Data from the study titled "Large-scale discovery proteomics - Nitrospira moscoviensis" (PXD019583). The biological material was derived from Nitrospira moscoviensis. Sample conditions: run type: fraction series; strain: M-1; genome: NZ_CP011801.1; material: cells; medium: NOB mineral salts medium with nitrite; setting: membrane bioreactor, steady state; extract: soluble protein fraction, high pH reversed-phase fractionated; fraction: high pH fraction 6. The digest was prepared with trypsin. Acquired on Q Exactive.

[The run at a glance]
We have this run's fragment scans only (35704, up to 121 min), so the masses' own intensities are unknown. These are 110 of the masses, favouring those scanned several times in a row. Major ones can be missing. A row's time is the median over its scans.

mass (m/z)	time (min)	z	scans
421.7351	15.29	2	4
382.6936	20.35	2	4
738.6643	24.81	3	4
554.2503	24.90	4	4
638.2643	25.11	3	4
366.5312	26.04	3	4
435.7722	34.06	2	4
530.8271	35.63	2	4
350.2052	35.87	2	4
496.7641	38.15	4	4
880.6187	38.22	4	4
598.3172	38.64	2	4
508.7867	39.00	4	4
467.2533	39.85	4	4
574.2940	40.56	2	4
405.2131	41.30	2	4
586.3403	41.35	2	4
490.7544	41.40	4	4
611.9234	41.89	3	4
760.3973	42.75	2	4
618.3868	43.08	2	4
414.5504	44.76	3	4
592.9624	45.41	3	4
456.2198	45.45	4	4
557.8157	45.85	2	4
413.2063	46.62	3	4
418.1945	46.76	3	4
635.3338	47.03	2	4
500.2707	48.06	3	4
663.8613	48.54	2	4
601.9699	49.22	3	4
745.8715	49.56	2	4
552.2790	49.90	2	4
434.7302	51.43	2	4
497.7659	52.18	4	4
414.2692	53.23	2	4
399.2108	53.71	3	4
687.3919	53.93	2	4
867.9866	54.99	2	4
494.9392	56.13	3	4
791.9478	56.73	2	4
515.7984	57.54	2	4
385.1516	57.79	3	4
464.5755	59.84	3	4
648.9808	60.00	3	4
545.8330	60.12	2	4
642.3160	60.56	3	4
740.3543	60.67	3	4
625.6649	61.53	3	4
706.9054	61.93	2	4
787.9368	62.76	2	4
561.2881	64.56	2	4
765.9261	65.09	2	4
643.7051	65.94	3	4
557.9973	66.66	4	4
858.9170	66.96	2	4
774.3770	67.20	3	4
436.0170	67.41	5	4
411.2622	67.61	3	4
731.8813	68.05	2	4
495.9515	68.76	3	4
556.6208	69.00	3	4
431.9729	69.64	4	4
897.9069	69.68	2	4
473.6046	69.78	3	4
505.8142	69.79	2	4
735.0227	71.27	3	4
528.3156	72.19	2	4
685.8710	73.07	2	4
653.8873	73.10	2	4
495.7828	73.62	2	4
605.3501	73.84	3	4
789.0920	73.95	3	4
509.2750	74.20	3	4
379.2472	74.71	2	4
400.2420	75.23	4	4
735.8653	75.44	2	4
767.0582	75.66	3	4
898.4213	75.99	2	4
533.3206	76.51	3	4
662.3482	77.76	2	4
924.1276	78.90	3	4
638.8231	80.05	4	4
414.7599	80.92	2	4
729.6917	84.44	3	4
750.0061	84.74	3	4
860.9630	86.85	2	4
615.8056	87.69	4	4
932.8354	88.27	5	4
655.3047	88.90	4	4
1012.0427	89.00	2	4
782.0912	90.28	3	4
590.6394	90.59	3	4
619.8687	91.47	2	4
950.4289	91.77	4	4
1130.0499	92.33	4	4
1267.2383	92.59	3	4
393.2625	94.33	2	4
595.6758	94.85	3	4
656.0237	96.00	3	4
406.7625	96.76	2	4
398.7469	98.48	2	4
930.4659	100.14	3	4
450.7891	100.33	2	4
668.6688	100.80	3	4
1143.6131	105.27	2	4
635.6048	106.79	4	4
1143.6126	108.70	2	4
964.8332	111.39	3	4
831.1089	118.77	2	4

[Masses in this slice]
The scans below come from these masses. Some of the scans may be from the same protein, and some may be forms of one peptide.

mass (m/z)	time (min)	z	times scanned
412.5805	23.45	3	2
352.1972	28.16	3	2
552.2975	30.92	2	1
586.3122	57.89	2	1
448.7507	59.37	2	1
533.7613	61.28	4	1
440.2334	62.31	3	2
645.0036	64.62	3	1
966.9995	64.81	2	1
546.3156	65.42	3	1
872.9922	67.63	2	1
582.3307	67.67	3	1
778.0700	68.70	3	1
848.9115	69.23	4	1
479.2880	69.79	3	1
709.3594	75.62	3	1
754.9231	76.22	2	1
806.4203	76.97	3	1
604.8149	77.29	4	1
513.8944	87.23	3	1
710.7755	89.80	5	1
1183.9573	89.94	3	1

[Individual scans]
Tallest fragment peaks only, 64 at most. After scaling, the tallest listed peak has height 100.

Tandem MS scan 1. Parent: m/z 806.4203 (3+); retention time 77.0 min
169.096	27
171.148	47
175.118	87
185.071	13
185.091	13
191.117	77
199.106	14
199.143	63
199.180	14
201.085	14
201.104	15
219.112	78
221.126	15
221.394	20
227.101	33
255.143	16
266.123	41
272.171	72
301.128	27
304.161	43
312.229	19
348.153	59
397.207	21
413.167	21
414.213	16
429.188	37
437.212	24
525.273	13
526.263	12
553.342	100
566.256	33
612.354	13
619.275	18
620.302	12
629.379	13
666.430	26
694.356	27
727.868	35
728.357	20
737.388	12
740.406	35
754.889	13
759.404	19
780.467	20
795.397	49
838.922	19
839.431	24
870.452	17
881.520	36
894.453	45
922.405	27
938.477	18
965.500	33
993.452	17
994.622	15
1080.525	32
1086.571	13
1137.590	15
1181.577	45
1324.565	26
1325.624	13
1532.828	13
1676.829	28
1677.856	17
Peak identities: y(1) at 175.118, y(3)^2 at 219.112, b(2) at 199.143, y(6) at 795.397, a(2) at 171.148, y(7) at 894.453, y(10) at 1181.577, int YHQ at 429.188, b(6) at 740.406, y(4) at 566.256, y(8) at 965.500, y(9) at 1080.525, y(15) at 1676.829, y(5) at 694.356, y(15)^2 13C at 839.431, y(3) at 437.212, int PALD at 397.207, b(3) at 312.229, y(15)^2 at 838.922, int IYH at 414.213, y(13)^2 at 754.889, b(5) at 612.354
Hits:
1. VVIYHQPALDVTDAVTKEFDR isolated at M+1 (prob. 99%)

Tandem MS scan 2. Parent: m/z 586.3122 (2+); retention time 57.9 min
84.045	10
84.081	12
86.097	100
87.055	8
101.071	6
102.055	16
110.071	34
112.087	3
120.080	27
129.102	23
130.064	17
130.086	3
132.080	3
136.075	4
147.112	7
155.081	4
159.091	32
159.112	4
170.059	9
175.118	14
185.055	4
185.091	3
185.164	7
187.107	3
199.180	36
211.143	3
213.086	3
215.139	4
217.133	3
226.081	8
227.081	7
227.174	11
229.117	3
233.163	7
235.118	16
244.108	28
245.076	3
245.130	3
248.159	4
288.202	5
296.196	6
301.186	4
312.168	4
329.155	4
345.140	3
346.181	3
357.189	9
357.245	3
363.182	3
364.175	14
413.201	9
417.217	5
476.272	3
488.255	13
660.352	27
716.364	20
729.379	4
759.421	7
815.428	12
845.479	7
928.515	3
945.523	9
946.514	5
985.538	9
Peak identities: L/I immonium at 86.097, W immonium at 159.091, b(2) at 244.108, y(7) at 716.364, E immonium at 102.055, y(1) at 175.118, y(5) at 488.255, y(8) at 815.428, E-H2O immonium at 84.045, y(10) at 985.538, b(3) at 357.189, N immonium at 87.055, y(4) at 417.217, y(3)-NH3 at 329.155, y(3) at 346.181, y(9) at 928.515, R-NH3 immonium at 112.087
Hits:
1. WGLVEVAAGNR (prob. 99%)
Probably mixed in: IISVVPSLDTK, charge 2, m/z 586.35; its peaks: y(1) at 147.112, b(2) at 227.174, y(2) at 248.159, y(3) at 363.182, y(4) at 476.272, y(6) at 660.352, y(7) at 759.421, y(9) at 945.523

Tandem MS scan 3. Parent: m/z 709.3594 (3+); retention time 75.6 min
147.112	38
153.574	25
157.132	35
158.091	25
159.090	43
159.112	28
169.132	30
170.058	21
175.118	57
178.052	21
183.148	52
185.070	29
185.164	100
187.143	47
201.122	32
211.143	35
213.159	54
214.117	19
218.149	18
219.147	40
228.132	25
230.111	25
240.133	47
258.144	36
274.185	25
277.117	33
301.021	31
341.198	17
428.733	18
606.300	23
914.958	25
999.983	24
Peak identities: -
Hits: unassigned

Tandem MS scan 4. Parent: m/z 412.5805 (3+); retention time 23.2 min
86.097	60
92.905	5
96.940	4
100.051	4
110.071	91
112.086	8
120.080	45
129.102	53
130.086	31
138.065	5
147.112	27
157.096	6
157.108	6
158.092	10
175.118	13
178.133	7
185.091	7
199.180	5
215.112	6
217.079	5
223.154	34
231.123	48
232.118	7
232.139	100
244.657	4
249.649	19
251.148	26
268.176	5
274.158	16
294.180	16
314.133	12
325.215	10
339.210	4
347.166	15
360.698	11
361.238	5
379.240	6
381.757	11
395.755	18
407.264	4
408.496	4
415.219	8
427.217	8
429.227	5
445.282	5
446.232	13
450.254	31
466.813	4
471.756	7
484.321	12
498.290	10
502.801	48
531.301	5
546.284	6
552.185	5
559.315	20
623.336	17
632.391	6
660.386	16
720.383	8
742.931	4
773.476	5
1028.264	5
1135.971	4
Peak identities: y(2) at 232.139, L/I immonium at 86.097, b(9)^2 at 502.801, b(4)-NH3 at 450.254, y(5) at 559.315, b(7)^2 at 395.755, b(5)-NH3^2 at 274.158, b(6)-NH3 at 660.386, y(3) at 347.166, y(4) at 446.232, y(1) at 175.118, y(1)-NH3 at 158.092, R-NH3 immonium at 112.086, b(2)^2 at 157.108, y(2)-NH3 at 215.112, b(8)^2 at 445.282, b(7)-NH3 at 773.476, b(6)^2 at 339.210
Hits:
1. RRPGPLLVDGR (prob. 99%)

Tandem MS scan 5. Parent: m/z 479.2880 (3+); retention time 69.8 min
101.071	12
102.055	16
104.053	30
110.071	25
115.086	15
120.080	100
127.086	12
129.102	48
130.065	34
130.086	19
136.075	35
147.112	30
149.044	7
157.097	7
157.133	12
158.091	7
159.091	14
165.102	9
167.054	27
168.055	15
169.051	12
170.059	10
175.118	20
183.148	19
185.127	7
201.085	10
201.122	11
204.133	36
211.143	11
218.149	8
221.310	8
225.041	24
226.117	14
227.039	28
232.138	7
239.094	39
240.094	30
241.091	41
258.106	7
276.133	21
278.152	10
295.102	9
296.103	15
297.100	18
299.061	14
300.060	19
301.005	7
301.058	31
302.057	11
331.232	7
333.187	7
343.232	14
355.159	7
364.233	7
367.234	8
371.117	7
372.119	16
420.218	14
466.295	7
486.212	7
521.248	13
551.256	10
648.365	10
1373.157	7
Peak identities: a(2) at 129.102, y(1) at 147.112, y(1)-NH3 at 130.086, E immonium at 102.055, Q immonium at 101.071, y(2)-NH3 at 201.122, y(2) at 218.149, b(2) at 157.097, b(5) at 466.295, y(3) at 331.232
Hits:
1. VGVPLPQETLALAK (prob. 90%)

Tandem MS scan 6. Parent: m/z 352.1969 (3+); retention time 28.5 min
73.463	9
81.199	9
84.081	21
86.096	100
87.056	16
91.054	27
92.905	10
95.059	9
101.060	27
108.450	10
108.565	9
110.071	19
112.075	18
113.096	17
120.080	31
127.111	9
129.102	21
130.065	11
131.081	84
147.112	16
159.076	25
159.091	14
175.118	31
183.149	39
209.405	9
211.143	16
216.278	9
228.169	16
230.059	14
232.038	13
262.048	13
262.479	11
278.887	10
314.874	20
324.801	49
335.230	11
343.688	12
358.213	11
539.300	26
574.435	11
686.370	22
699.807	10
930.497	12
Peak identities: L/I immonium at 86.096, a(2) at 131.081, int PL-CO at 183.149, y(1) at 175.118, F immonium at 120.080, y(4) at 539.300, b(2) at 159.076, y(5) at 686.370, H immonium at 110.071, int PL at 211.143, N immonium at 87.056, y(5)^2 at 343.688, int PLF at 358.213
Hits:
1. SAPLFLNHR (prob. 95%)

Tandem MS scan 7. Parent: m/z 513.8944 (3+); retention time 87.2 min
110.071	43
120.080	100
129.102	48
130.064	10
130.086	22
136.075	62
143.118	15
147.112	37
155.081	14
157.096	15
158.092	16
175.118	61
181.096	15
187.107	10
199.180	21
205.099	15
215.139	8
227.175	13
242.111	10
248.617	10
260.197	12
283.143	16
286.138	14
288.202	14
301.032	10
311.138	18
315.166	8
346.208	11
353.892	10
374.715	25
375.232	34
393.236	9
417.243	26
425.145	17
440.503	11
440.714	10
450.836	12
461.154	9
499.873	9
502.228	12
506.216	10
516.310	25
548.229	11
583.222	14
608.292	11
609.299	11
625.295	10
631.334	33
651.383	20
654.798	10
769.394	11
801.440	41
Peak identities: -
Hits: no reliable match

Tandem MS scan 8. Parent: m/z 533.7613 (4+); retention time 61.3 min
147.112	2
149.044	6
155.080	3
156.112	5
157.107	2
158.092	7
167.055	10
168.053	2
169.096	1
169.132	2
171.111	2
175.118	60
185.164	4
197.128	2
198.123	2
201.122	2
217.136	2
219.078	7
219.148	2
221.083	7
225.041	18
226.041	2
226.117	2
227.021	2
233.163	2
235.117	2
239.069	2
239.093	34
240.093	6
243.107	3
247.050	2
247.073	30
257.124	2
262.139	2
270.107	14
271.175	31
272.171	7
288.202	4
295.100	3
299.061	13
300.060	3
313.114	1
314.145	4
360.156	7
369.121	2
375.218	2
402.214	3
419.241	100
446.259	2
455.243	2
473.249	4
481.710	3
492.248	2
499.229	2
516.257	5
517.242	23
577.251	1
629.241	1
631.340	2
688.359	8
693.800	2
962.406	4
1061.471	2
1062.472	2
Peak identities: y(7) at 688.359, b(7) at 962.406, b(7)^2 at 481.710, y(4) at 446.259, y(2) at 262.139, b(8) 13C at 1062.472, y(1) at 147.112, y(3) at 375.218, y(6) at 631.340, b(8) at 1061.471
Hits:
1. YHHTFEFVPGDIGGQAIDK isolated at M+1 (prob. 90%)

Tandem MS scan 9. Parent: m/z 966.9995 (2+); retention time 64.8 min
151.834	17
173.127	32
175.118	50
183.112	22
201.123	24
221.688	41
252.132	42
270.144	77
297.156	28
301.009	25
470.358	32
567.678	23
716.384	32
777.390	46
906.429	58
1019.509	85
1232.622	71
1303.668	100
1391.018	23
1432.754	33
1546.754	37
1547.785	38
Peak identities: y(11) at 1303.668, y(8) at 1019.509, b(3)-H2O at 270.144, y(10) at 1232.622, y(7) at 906.429, y(1) at 175.118, y(6) at 777.390, a(2) at 173.127, y(12)^2 at 716.384, b(2) at 201.123, b(2)-H2O at 183.112
Hits:
1. VTSVDKANVLESSELWR (prob. 99%)

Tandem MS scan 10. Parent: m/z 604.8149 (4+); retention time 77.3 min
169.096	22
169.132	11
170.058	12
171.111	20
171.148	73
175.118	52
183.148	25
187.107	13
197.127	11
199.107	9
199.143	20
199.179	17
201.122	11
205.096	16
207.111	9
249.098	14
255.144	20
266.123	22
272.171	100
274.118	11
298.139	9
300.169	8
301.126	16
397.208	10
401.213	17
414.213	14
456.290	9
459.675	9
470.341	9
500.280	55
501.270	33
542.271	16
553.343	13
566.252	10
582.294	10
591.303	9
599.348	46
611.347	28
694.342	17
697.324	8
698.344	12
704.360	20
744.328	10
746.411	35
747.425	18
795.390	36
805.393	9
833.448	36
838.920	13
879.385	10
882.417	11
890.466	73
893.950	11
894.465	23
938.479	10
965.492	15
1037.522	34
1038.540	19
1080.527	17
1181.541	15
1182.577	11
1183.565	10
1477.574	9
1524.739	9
Peak identities: b(8)-H2O at 890.466, a(2) at 171.148, y(1) at 175.118, y(6) at 795.390, y(7) at 894.465, b(2) at 199.143, y(5) at 694.342, y(9) at 1080.527, int IYHQ at 542.271, y(8) at 965.492, int IYH at 414.213, y(15)^2 at 838.920, y(12)^2 at 698.344, y(16)-H2O^2 at 893.950, y(4) at 566.252, y(10)-H2O^2 at 582.294, int PALD at 397.208
Hits:
1. VVIYHQPALDVTDAVTKEFDR (prob. 99%)

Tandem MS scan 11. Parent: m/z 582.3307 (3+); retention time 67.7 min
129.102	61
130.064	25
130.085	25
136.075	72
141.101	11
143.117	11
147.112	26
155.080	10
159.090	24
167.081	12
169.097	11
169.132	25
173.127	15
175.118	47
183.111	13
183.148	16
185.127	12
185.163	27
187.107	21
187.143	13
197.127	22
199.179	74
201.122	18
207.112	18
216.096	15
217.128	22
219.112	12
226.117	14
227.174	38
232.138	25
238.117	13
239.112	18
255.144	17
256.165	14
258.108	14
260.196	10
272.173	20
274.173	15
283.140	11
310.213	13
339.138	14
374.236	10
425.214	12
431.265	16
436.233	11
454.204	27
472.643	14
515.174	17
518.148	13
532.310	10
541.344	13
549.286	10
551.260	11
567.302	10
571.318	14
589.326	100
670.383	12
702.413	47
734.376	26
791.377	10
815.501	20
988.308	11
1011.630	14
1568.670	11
Peak identities: y(7) at 589.326, a(2) at 199.179, Y immonium at 136.075, y(1)-H2O at 129.102, y(8) at 702.413, b(2) at 227.174, y(1) at 147.112, b(6) at 734.376, y(1)-NH3 at 130.085, y(9) at 815.501, y(5) at 431.265, int GTG at 216.096, y(7)-H2O at 571.318, y(11) at 1011.630, int PVI at 310.213, y(6) at 532.310, y(2) at 260.196, y(4) at 374.236
Hits:
1. IIYSQEPVILGTGGGIK (prob. 99%)

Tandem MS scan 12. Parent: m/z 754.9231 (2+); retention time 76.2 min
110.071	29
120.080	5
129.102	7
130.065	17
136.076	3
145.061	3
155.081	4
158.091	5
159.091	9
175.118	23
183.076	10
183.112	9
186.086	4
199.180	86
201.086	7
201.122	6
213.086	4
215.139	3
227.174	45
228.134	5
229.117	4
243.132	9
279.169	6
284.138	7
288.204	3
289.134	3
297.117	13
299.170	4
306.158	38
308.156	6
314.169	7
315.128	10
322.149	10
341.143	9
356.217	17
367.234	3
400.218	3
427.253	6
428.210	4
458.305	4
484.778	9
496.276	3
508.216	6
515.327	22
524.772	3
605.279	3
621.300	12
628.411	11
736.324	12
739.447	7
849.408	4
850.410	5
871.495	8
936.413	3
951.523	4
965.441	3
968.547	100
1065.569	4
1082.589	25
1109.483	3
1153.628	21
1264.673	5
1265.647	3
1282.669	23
Peak identities: y(9) at 968.547, a(2) at 199.180, b(2) at 227.174, y(10) at 1082.589, y(1) at 175.118, y(12) at 1282.669, y(5) at 515.327, y(11) at 1153.628, b(3) at 356.217, int EAN-H2O at 297.117, y(6) at 628.411, int EA-H2O at 183.076, int EAN at 315.128, y(9)^2 at 484.778, int PDQ at 341.143, int IE at 243.132, y(8) at 871.495, int EA at 201.086, int IEA at 314.169, y(7)-NH3 at 739.447, b(4) at 427.253, int LGG at 228.134, y(1)-NH3 at 158.091, int AN at 186.086, y(9)-NH3 at 951.523, y(10)-NH3 at 1065.569, int PD at 213.086, y(4) at 458.305, int IEAN at 428.210, int QLG at 299.170, y(2) at 288.204, int IE-CO at 215.139, y(12)-NH3 at 1265.647
Hits:
1. LIEANPDQLGGLLR (prob. 99%)

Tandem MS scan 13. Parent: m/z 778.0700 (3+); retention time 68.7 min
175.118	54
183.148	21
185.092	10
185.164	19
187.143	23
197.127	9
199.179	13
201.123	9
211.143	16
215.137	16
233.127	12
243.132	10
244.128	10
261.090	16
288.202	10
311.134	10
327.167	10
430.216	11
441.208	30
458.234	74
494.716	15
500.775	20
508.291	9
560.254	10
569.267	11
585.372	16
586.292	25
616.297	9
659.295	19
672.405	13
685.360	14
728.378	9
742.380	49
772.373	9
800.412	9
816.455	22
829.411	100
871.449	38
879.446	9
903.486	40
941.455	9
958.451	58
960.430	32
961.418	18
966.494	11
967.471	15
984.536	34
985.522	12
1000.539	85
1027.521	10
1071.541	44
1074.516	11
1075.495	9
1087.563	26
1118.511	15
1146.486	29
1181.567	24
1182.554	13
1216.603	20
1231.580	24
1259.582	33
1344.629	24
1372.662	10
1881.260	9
Peak identities: y(10) at 1000.539, y(1) at 175.118, y(9) at 903.486, b(9) at 871.449, b(10) at 984.536, y(11) at 1087.563, y(8) at 816.455, y(10)^2 at 500.775, y(12) at 1216.603, a(2) at 185.164, y(5) at 585.372, y(6) at 672.405, y(2) at 288.202, b(8) at 800.412
Hits:
1. VLTKDDAGALMESPSGSSPLSLR isolated at M+1 (prob. 90%)

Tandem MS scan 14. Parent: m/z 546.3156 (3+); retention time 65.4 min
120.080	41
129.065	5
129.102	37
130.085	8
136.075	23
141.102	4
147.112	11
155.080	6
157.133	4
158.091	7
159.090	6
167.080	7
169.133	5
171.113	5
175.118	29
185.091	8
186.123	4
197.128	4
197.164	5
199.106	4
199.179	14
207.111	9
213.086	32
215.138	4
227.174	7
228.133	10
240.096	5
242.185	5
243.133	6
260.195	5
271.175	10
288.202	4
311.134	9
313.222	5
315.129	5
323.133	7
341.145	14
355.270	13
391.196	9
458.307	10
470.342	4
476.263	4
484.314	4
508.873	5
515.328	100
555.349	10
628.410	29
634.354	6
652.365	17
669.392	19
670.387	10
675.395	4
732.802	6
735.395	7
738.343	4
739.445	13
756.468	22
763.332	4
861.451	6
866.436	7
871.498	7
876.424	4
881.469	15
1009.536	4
Compared with scan 12, the neutral mass is about 128.09 Da heavier. Shared peaks include scan 12's y(1), y(2), y(4), y(5), y(6) and y(8). Shifted by that mass: that scan's b(2) to 355.270 (b(3) here), b(3) to 484.314 (b(4) here), b(4) to 555.349 (b(5) here).
Peak identities: y(5) at 515.328, int PD at 213.086, y(6) at 628.410, y(1) at 175.118, y(7) at 756.468, b(6) at 669.392, b(6)-NH3 at 652.365, b(8) at 881.469, int LI-CO at 199.179, int PDQ at 341.145, b(3) at 355.270, y(7)-NH3 at 739.445, b(5) at 555.349, y(4) at 458.307, y(2)-NH3 at 271.175, int LGG at 228.133, int PD-CO at 185.091, y(1)-NH3 at 158.091, y(8) at 871.498, int LI at 227.174, int IE at 243.133, int LG at 171.113, b(2) at 242.185, b(3)-H2O^2 at 169.133, int EAN at 315.129, b(9) at 1009.536, b(4) at 484.314, y(2) at 288.202, y(9)-NH3^2 at 476.263, int IE-CO at 215.138
Hits:
1. KLIEANPDQLGGLLR (prob. 99%)

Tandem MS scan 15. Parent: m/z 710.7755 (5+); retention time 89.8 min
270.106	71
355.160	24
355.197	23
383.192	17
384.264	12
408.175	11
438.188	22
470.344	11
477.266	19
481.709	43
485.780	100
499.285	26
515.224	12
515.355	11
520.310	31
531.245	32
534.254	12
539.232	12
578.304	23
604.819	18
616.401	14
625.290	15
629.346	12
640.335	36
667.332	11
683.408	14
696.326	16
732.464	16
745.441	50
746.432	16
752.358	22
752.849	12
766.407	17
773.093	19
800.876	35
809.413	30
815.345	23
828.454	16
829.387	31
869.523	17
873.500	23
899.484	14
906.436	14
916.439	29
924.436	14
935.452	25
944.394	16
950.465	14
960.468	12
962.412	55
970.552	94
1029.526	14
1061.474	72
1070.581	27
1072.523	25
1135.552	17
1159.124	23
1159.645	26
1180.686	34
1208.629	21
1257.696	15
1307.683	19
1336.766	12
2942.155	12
Peak identities: y(9)^2 at 485.780, y(9) at 970.552, b(8) at 1061.474, int PGD at 270.106, b(7) at 962.412, y(7) at 745.441, b(7)^2 at 481.709, y(11) at 1180.686, b(8)^2 at 531.245, b(17)^2 at 935.452, int PQE at 355.160, b(6) at 815.345, y(8) at 873.500, b(3) at 438.188, y(9)-NH3^2 at 477.266, int PGDI at 383.192, b(7)-H2O at 944.394, y(6) at 616.401, y(13) at 1336.766, int HTFE at 515.224, b(4) at 539.232, b(6)^2 at 408.175, y(5) at 515.355
Hits:
1. YHHTFEFVPGDIGGQAIDKVGVPLPQETLALAK isolated at M+2 (prob. 90%)

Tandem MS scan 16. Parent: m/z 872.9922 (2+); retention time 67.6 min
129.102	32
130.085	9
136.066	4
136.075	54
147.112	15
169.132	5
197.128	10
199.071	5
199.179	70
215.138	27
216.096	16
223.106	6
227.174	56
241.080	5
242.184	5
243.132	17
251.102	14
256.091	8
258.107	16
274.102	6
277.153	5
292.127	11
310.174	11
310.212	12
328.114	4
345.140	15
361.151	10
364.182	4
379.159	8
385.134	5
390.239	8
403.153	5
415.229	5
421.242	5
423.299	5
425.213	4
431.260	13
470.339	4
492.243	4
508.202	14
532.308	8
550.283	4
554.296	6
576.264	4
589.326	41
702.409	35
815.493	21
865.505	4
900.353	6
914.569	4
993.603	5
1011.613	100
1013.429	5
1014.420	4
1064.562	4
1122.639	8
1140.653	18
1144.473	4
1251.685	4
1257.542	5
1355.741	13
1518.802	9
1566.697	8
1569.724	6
The same neutral mass as scan 11, at another charge and at about the same time. Shared peaks include scan 11's b(2), y(1), y(5), y(6), y(7), y(8), y(9) and y(11).
Peak identities: y(11) at 1011.613, a(2) at 199.179, b(2) at 227.174, Y immonium at 136.075, y(7) at 589.326, y(8) at 702.409, y(1)-H2O at 129.102, y(9) at 815.493, y(12) at 1140.653, int SQ at 216.096, int QE at 258.107, int SQE at 345.140, y(1) at 147.112, int YSQE at 508.202, int YS at 251.102, y(14) at 1355.741, y(5) at 431.260, int PVI at 310.212, int YSQ-H2O at 361.151, int PV at 197.128, y(15) at 1518.802, y(1)-NH3 at 130.085, int YSQ at 379.159, y(6) at 532.308, y(12)-H2O at 1122.639, b(3) at 390.239, int YS-CO at 223.106, y(2)-H2O at 242.184, int PV-CO at 169.132, int IY at 277.153, y(11)-H2O at 993.603, int IYSQ at 492.243, y(13)-NH3 at 1251.685, y(10) at 914.569, int IYS at 364.182
Hits:
1. IIYSQEPVILGTGGGIK (prob. 99%)

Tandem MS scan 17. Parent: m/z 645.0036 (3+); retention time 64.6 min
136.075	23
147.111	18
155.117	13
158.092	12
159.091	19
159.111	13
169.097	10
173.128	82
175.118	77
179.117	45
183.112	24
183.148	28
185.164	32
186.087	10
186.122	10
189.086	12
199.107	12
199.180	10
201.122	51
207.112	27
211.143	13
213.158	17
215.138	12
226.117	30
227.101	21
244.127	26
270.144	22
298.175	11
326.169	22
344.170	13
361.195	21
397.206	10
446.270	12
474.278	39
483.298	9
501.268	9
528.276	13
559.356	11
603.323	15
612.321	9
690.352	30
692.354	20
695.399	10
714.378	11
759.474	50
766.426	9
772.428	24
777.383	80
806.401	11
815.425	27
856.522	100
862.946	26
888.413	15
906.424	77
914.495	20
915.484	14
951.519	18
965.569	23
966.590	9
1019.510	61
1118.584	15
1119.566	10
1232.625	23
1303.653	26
The same neutral mass as scan 9, at another charge and at about the same time. Shared peaks include scan 9's b(2), y(1), y(6), y(7), y(8), y(10) and y(11).
Peak identities: a(2) at 173.128, y(6) at 777.383, y(1) at 175.118, y(7) at 906.424, y(8) at 1019.510, b(2) at 201.122, y(3) at 474.278, int VL-CO at 185.164, y(5) at 690.352, b(8) at 815.425, int DK at 244.127, y(11) at 1303.653, b(2)-H2O at 183.112, y(10) at 1232.625, b(3)-H2O at 270.144, y(2) at 361.195, b(9) at 914.495, W immonium at 159.091, int VL at 213.158, y(7)-H2O at 888.413, y(4) at 603.323, y(9) at 1118.584, y(2)-NH3 at 344.170, int TS at 189.086, y(1)-NH3 at 158.092, int AN at 186.087
Hits:
1. VTSVDKANVLESSELWR (prob. 99%)

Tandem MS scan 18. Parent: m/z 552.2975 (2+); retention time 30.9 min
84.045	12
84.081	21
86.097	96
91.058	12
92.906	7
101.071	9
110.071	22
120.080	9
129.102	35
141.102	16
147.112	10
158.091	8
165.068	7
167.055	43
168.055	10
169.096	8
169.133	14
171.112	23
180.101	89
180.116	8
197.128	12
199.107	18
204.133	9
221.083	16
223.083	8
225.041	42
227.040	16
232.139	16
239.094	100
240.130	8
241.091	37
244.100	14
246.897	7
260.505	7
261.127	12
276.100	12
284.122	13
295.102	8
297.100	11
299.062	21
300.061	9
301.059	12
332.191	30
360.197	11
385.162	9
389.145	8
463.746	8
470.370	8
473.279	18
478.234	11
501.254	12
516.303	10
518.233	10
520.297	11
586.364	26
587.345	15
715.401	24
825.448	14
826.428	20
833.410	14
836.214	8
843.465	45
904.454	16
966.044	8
Peak identities: L/I immonium at 86.097, y(7) at 843.465, y(5) at 586.364, y(6) at 715.401, y(7)-NH3 at 826.428, y(4) at 473.279, y(2) at 232.139, y(7)-H2O at 825.448, b(2) at 261.127, b(2)-CH4SO at 197.128, E-H2O immonium at 84.045, y(3) at 360.197, precursor-CH4SO^2 at 520.297, b(4) at 518.233, Q immonium at 101.071, y(1)-NH3 at 158.091
Hits:
1. IM[Oxidation]QEILQGR (prob. 99%)
Probably mixed in: TPADMAAIGQK, charge 2, m/z 551.78; its peaks: y(1) at 147.112, b(2) at 199.107, y(3) at 332.191, y(6) at 587.345, y(8) at 833.410, y(9) at 904.454

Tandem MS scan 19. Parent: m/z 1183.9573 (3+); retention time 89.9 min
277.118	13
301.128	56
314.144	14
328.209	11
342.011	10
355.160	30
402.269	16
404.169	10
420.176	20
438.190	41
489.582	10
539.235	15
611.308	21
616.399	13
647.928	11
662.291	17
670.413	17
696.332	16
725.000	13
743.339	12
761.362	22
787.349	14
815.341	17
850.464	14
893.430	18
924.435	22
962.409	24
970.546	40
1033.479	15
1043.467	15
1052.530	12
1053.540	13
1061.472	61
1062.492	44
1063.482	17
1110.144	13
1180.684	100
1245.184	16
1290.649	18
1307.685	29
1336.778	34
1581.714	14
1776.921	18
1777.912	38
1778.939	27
Peak identities: y(11) at 1180.684, b(8) at 1061.472, b(2) at 301.128, b(3) at 438.190, y(9) at 970.546, y(13) at 1336.778, int PQE at 355.160, b(7) at 962.409, b(3)-H2O at 420.176, b(6) at 815.341, y(4) at 402.269, b(4) at 539.235, b(8)-H2O at 1043.467, a(8) at 1033.479, a(6) at 787.349, int GGQA at 314.144, int FE at 277.118, y(6) at 616.399
Hits:
1. YHHTFEFVPGDIGGQAIDKVGVPLPQETLALAK isolated at M+2 (prob. 90%)

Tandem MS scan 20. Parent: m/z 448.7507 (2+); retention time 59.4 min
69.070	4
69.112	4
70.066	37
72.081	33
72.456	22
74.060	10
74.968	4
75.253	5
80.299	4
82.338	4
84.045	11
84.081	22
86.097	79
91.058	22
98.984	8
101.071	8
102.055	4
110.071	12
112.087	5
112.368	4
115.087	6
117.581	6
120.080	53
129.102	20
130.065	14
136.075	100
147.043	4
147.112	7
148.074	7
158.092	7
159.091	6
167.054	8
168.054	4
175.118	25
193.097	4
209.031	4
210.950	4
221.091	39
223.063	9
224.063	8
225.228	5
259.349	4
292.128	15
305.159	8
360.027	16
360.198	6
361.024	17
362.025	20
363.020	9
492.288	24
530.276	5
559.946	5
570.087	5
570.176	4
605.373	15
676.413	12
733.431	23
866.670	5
Peak identities: Y immonium at 136.075, L/I immonium at 86.097, F immonium at 120.080, b(2) at 221.091, y(1) at 175.118, y(4) at 492.288, y(7) at 733.431, b(3) at 292.128, y(5) at 605.373, y(6) at 676.413, y(2)-NH3 at 305.159, y(1)-NH3 at 158.092, R-NH3 immonium at 112.087, a(2) at 193.097
Hits:
1. YGALGLFR (prob. 99%)

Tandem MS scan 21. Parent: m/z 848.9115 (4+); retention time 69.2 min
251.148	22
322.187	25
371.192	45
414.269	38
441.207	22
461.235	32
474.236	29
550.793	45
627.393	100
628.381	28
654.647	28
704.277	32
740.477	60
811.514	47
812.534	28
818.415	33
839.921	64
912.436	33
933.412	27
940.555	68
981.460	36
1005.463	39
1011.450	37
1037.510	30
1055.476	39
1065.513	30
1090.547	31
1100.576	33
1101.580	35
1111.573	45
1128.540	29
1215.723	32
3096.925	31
Peak identities: y(6) at 627.393, y(9) at 940.555, y(7) at 740.477, y(8) at 811.514, int EALG at 371.192, y(10)^2 at 550.793, b(20)-NH3^2 at 1055.476, y(4) at 414.269, y(10) 13C at 1101.580, y(17)^2 at 912.436, y(10) at 1100.576, y(19)^2 at 1037.510, y(21)-NH3^2 at 1128.540, b(4) at 474.236, b(8) at 933.412, int LH at 251.148
Hits:
1. KVMDEC[Carbamidomethyl]GLALAQLHGDETASYC[Carbamidomethyl]EALGRPAVK isolated at M+3 (prob. 90%)

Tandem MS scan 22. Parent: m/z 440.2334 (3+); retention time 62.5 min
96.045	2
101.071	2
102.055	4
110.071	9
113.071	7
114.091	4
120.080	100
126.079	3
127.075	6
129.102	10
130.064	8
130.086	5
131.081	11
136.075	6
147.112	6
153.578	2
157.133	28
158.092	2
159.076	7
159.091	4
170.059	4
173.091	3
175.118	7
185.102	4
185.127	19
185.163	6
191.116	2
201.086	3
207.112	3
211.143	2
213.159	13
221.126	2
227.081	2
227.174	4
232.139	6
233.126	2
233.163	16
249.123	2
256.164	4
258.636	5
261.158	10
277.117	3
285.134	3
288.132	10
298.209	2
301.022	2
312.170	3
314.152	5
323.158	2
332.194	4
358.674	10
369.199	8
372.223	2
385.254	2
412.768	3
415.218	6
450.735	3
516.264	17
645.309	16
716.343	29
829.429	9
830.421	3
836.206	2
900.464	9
Peak identities: F immonium at 120.080, y(6) at 716.343, int LA-CO at 157.133, int LA at 185.127, y(4) at 516.264, int FL-CO at 233.163, y(5) at 645.309, a(2) at 131.081, y(6)^2 at 358.674, b(3)-H2O at 288.132, int FL at 261.158, H immonium at 110.071, y(8) at 900.464, y(7) at 829.429, y(3) at 369.199, y(1) at 175.118, b(2) at 159.076, y(7)^2 at 415.218, y(2) at 232.139, y(4)^2 at 258.636, y(5)-H2O^2 at 314.152, int ALA at 256.164, int FLA at 332.194, E immonium at 102.055, y(3)^2 at 185.102, int AE-CO at 173.091, int AE at 201.086, y(8)^2 at 450.735, int EF at 277.117, int FH at 285.134, int LAL at 298.209, int TF-CO at 221.126, y(1)-NH3 at 158.092, y(5)^2 at 323.158, int TF at 249.123
Hits:
1. GTFLALAEFHGR (prob. 99%)

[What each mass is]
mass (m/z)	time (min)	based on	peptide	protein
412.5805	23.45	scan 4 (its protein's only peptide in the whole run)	RRPGPLLVDGR	Uncharacterized protein (A0A0K2GHV4) (rests on one peptide)
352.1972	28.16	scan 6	SAPLFLNHR	xerC
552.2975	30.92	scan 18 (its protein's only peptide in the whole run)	IM[Oxidation]QEILQGR	trpD (rests on one peptide)
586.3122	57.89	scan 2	WGLVEVAAGNR	Putative Nucleotidyl transferase (A0A0K2GGR4)
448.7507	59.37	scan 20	YGALGLFR	mntB
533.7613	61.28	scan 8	YHHTFEFVPGDIGGQAIDK isolated at M+1	leuB
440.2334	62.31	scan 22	GTFLALAEFHGR	trpF
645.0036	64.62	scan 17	VTSVDKANVLESSELWR	leuB
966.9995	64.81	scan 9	VTSVDKANVLESSELWR	leuB
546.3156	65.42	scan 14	KLIEANPDQLGGLLR	MoaD/ThiS family protein (A0A0K2GBG1)
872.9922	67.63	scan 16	IIYSQEPVILGTGGGIK	Putative Nucleotidyl transferase (A0A0K2GGR4)
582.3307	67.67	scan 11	IIYSQEPVILGTGGGIK	Putative Nucleotidyl transferase (A0A0K2GGR4)
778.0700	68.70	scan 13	VLTKDDAGALMESPSGSSPLSLR isolated at M+1	xerC
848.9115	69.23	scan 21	KVMDEC[Carbamidomethyl]GLALAQLHGDETASYC[Carbamidomethyl]EALGRPAVK isolated at M+3	trpF
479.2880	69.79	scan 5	VGVPLPQETLALAK	leuB
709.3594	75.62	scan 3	unknown	-
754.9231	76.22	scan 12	LIEANPDQLGGLLR	MoaD/ThiS family protein (A0A0K2GBG1)
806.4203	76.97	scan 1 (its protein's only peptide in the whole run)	VVIYHQPALDVTDAVTKEFDR isolated at M+1	Putative Outer membrane chaperone Skp (A0A0K2GG53) (rests on one peptide)
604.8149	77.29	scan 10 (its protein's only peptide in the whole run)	VVIYHQPALDVTDAVTKEFDR	Putative Outer membrane chaperone Skp (A0A0K2GG53) (rests on one peptide)
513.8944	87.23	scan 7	unknown	-
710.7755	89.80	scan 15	YHHTFEFVPGDIGGQAIDKVGVPLPQETLALAK isolated at M+2	leuB
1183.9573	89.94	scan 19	YHHTFEFVPGDIGGQAIDKVGVPLPQETLALAK isolated at M+2	leuB

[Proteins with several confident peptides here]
- Scans 2, 11 and 16: 2 peptides of Putative Nucleotidyl transferase (NITMOv2_3740, A0A0K2GGR4). These scans cover residues 74-90 and 141-151 of its 246 residues.
- Scans 5, 8, 9, 15, 17 and 19: 4 peptides of 3-isopropylmalate dehydrogenase (leuB, A0A0K2G8M7). These scans cover residues 32-64 and 187-203 of its 357 residues.
- Scans 6 and 13: 2 peptides of Tyrosine recombinase XerC (xerC, A0A0K2G7R0). These scans cover residues 114-136 and 208-216 of its 313 residues.
- Scans 12 and 14: 2 peptides of MoaD/ThiS family protein (NITMOv2_1868, A0A0K2GBG1). These scans cover residues 32-46 of its 92 residues.
- Scans 21 and 22: 2 peptides of N-(5'-phosphoribosyl)anthranilate isomerase (trpF, A0A0K2GCN3). These scans cover residues 72-102 and 110-121 of its 211 residues.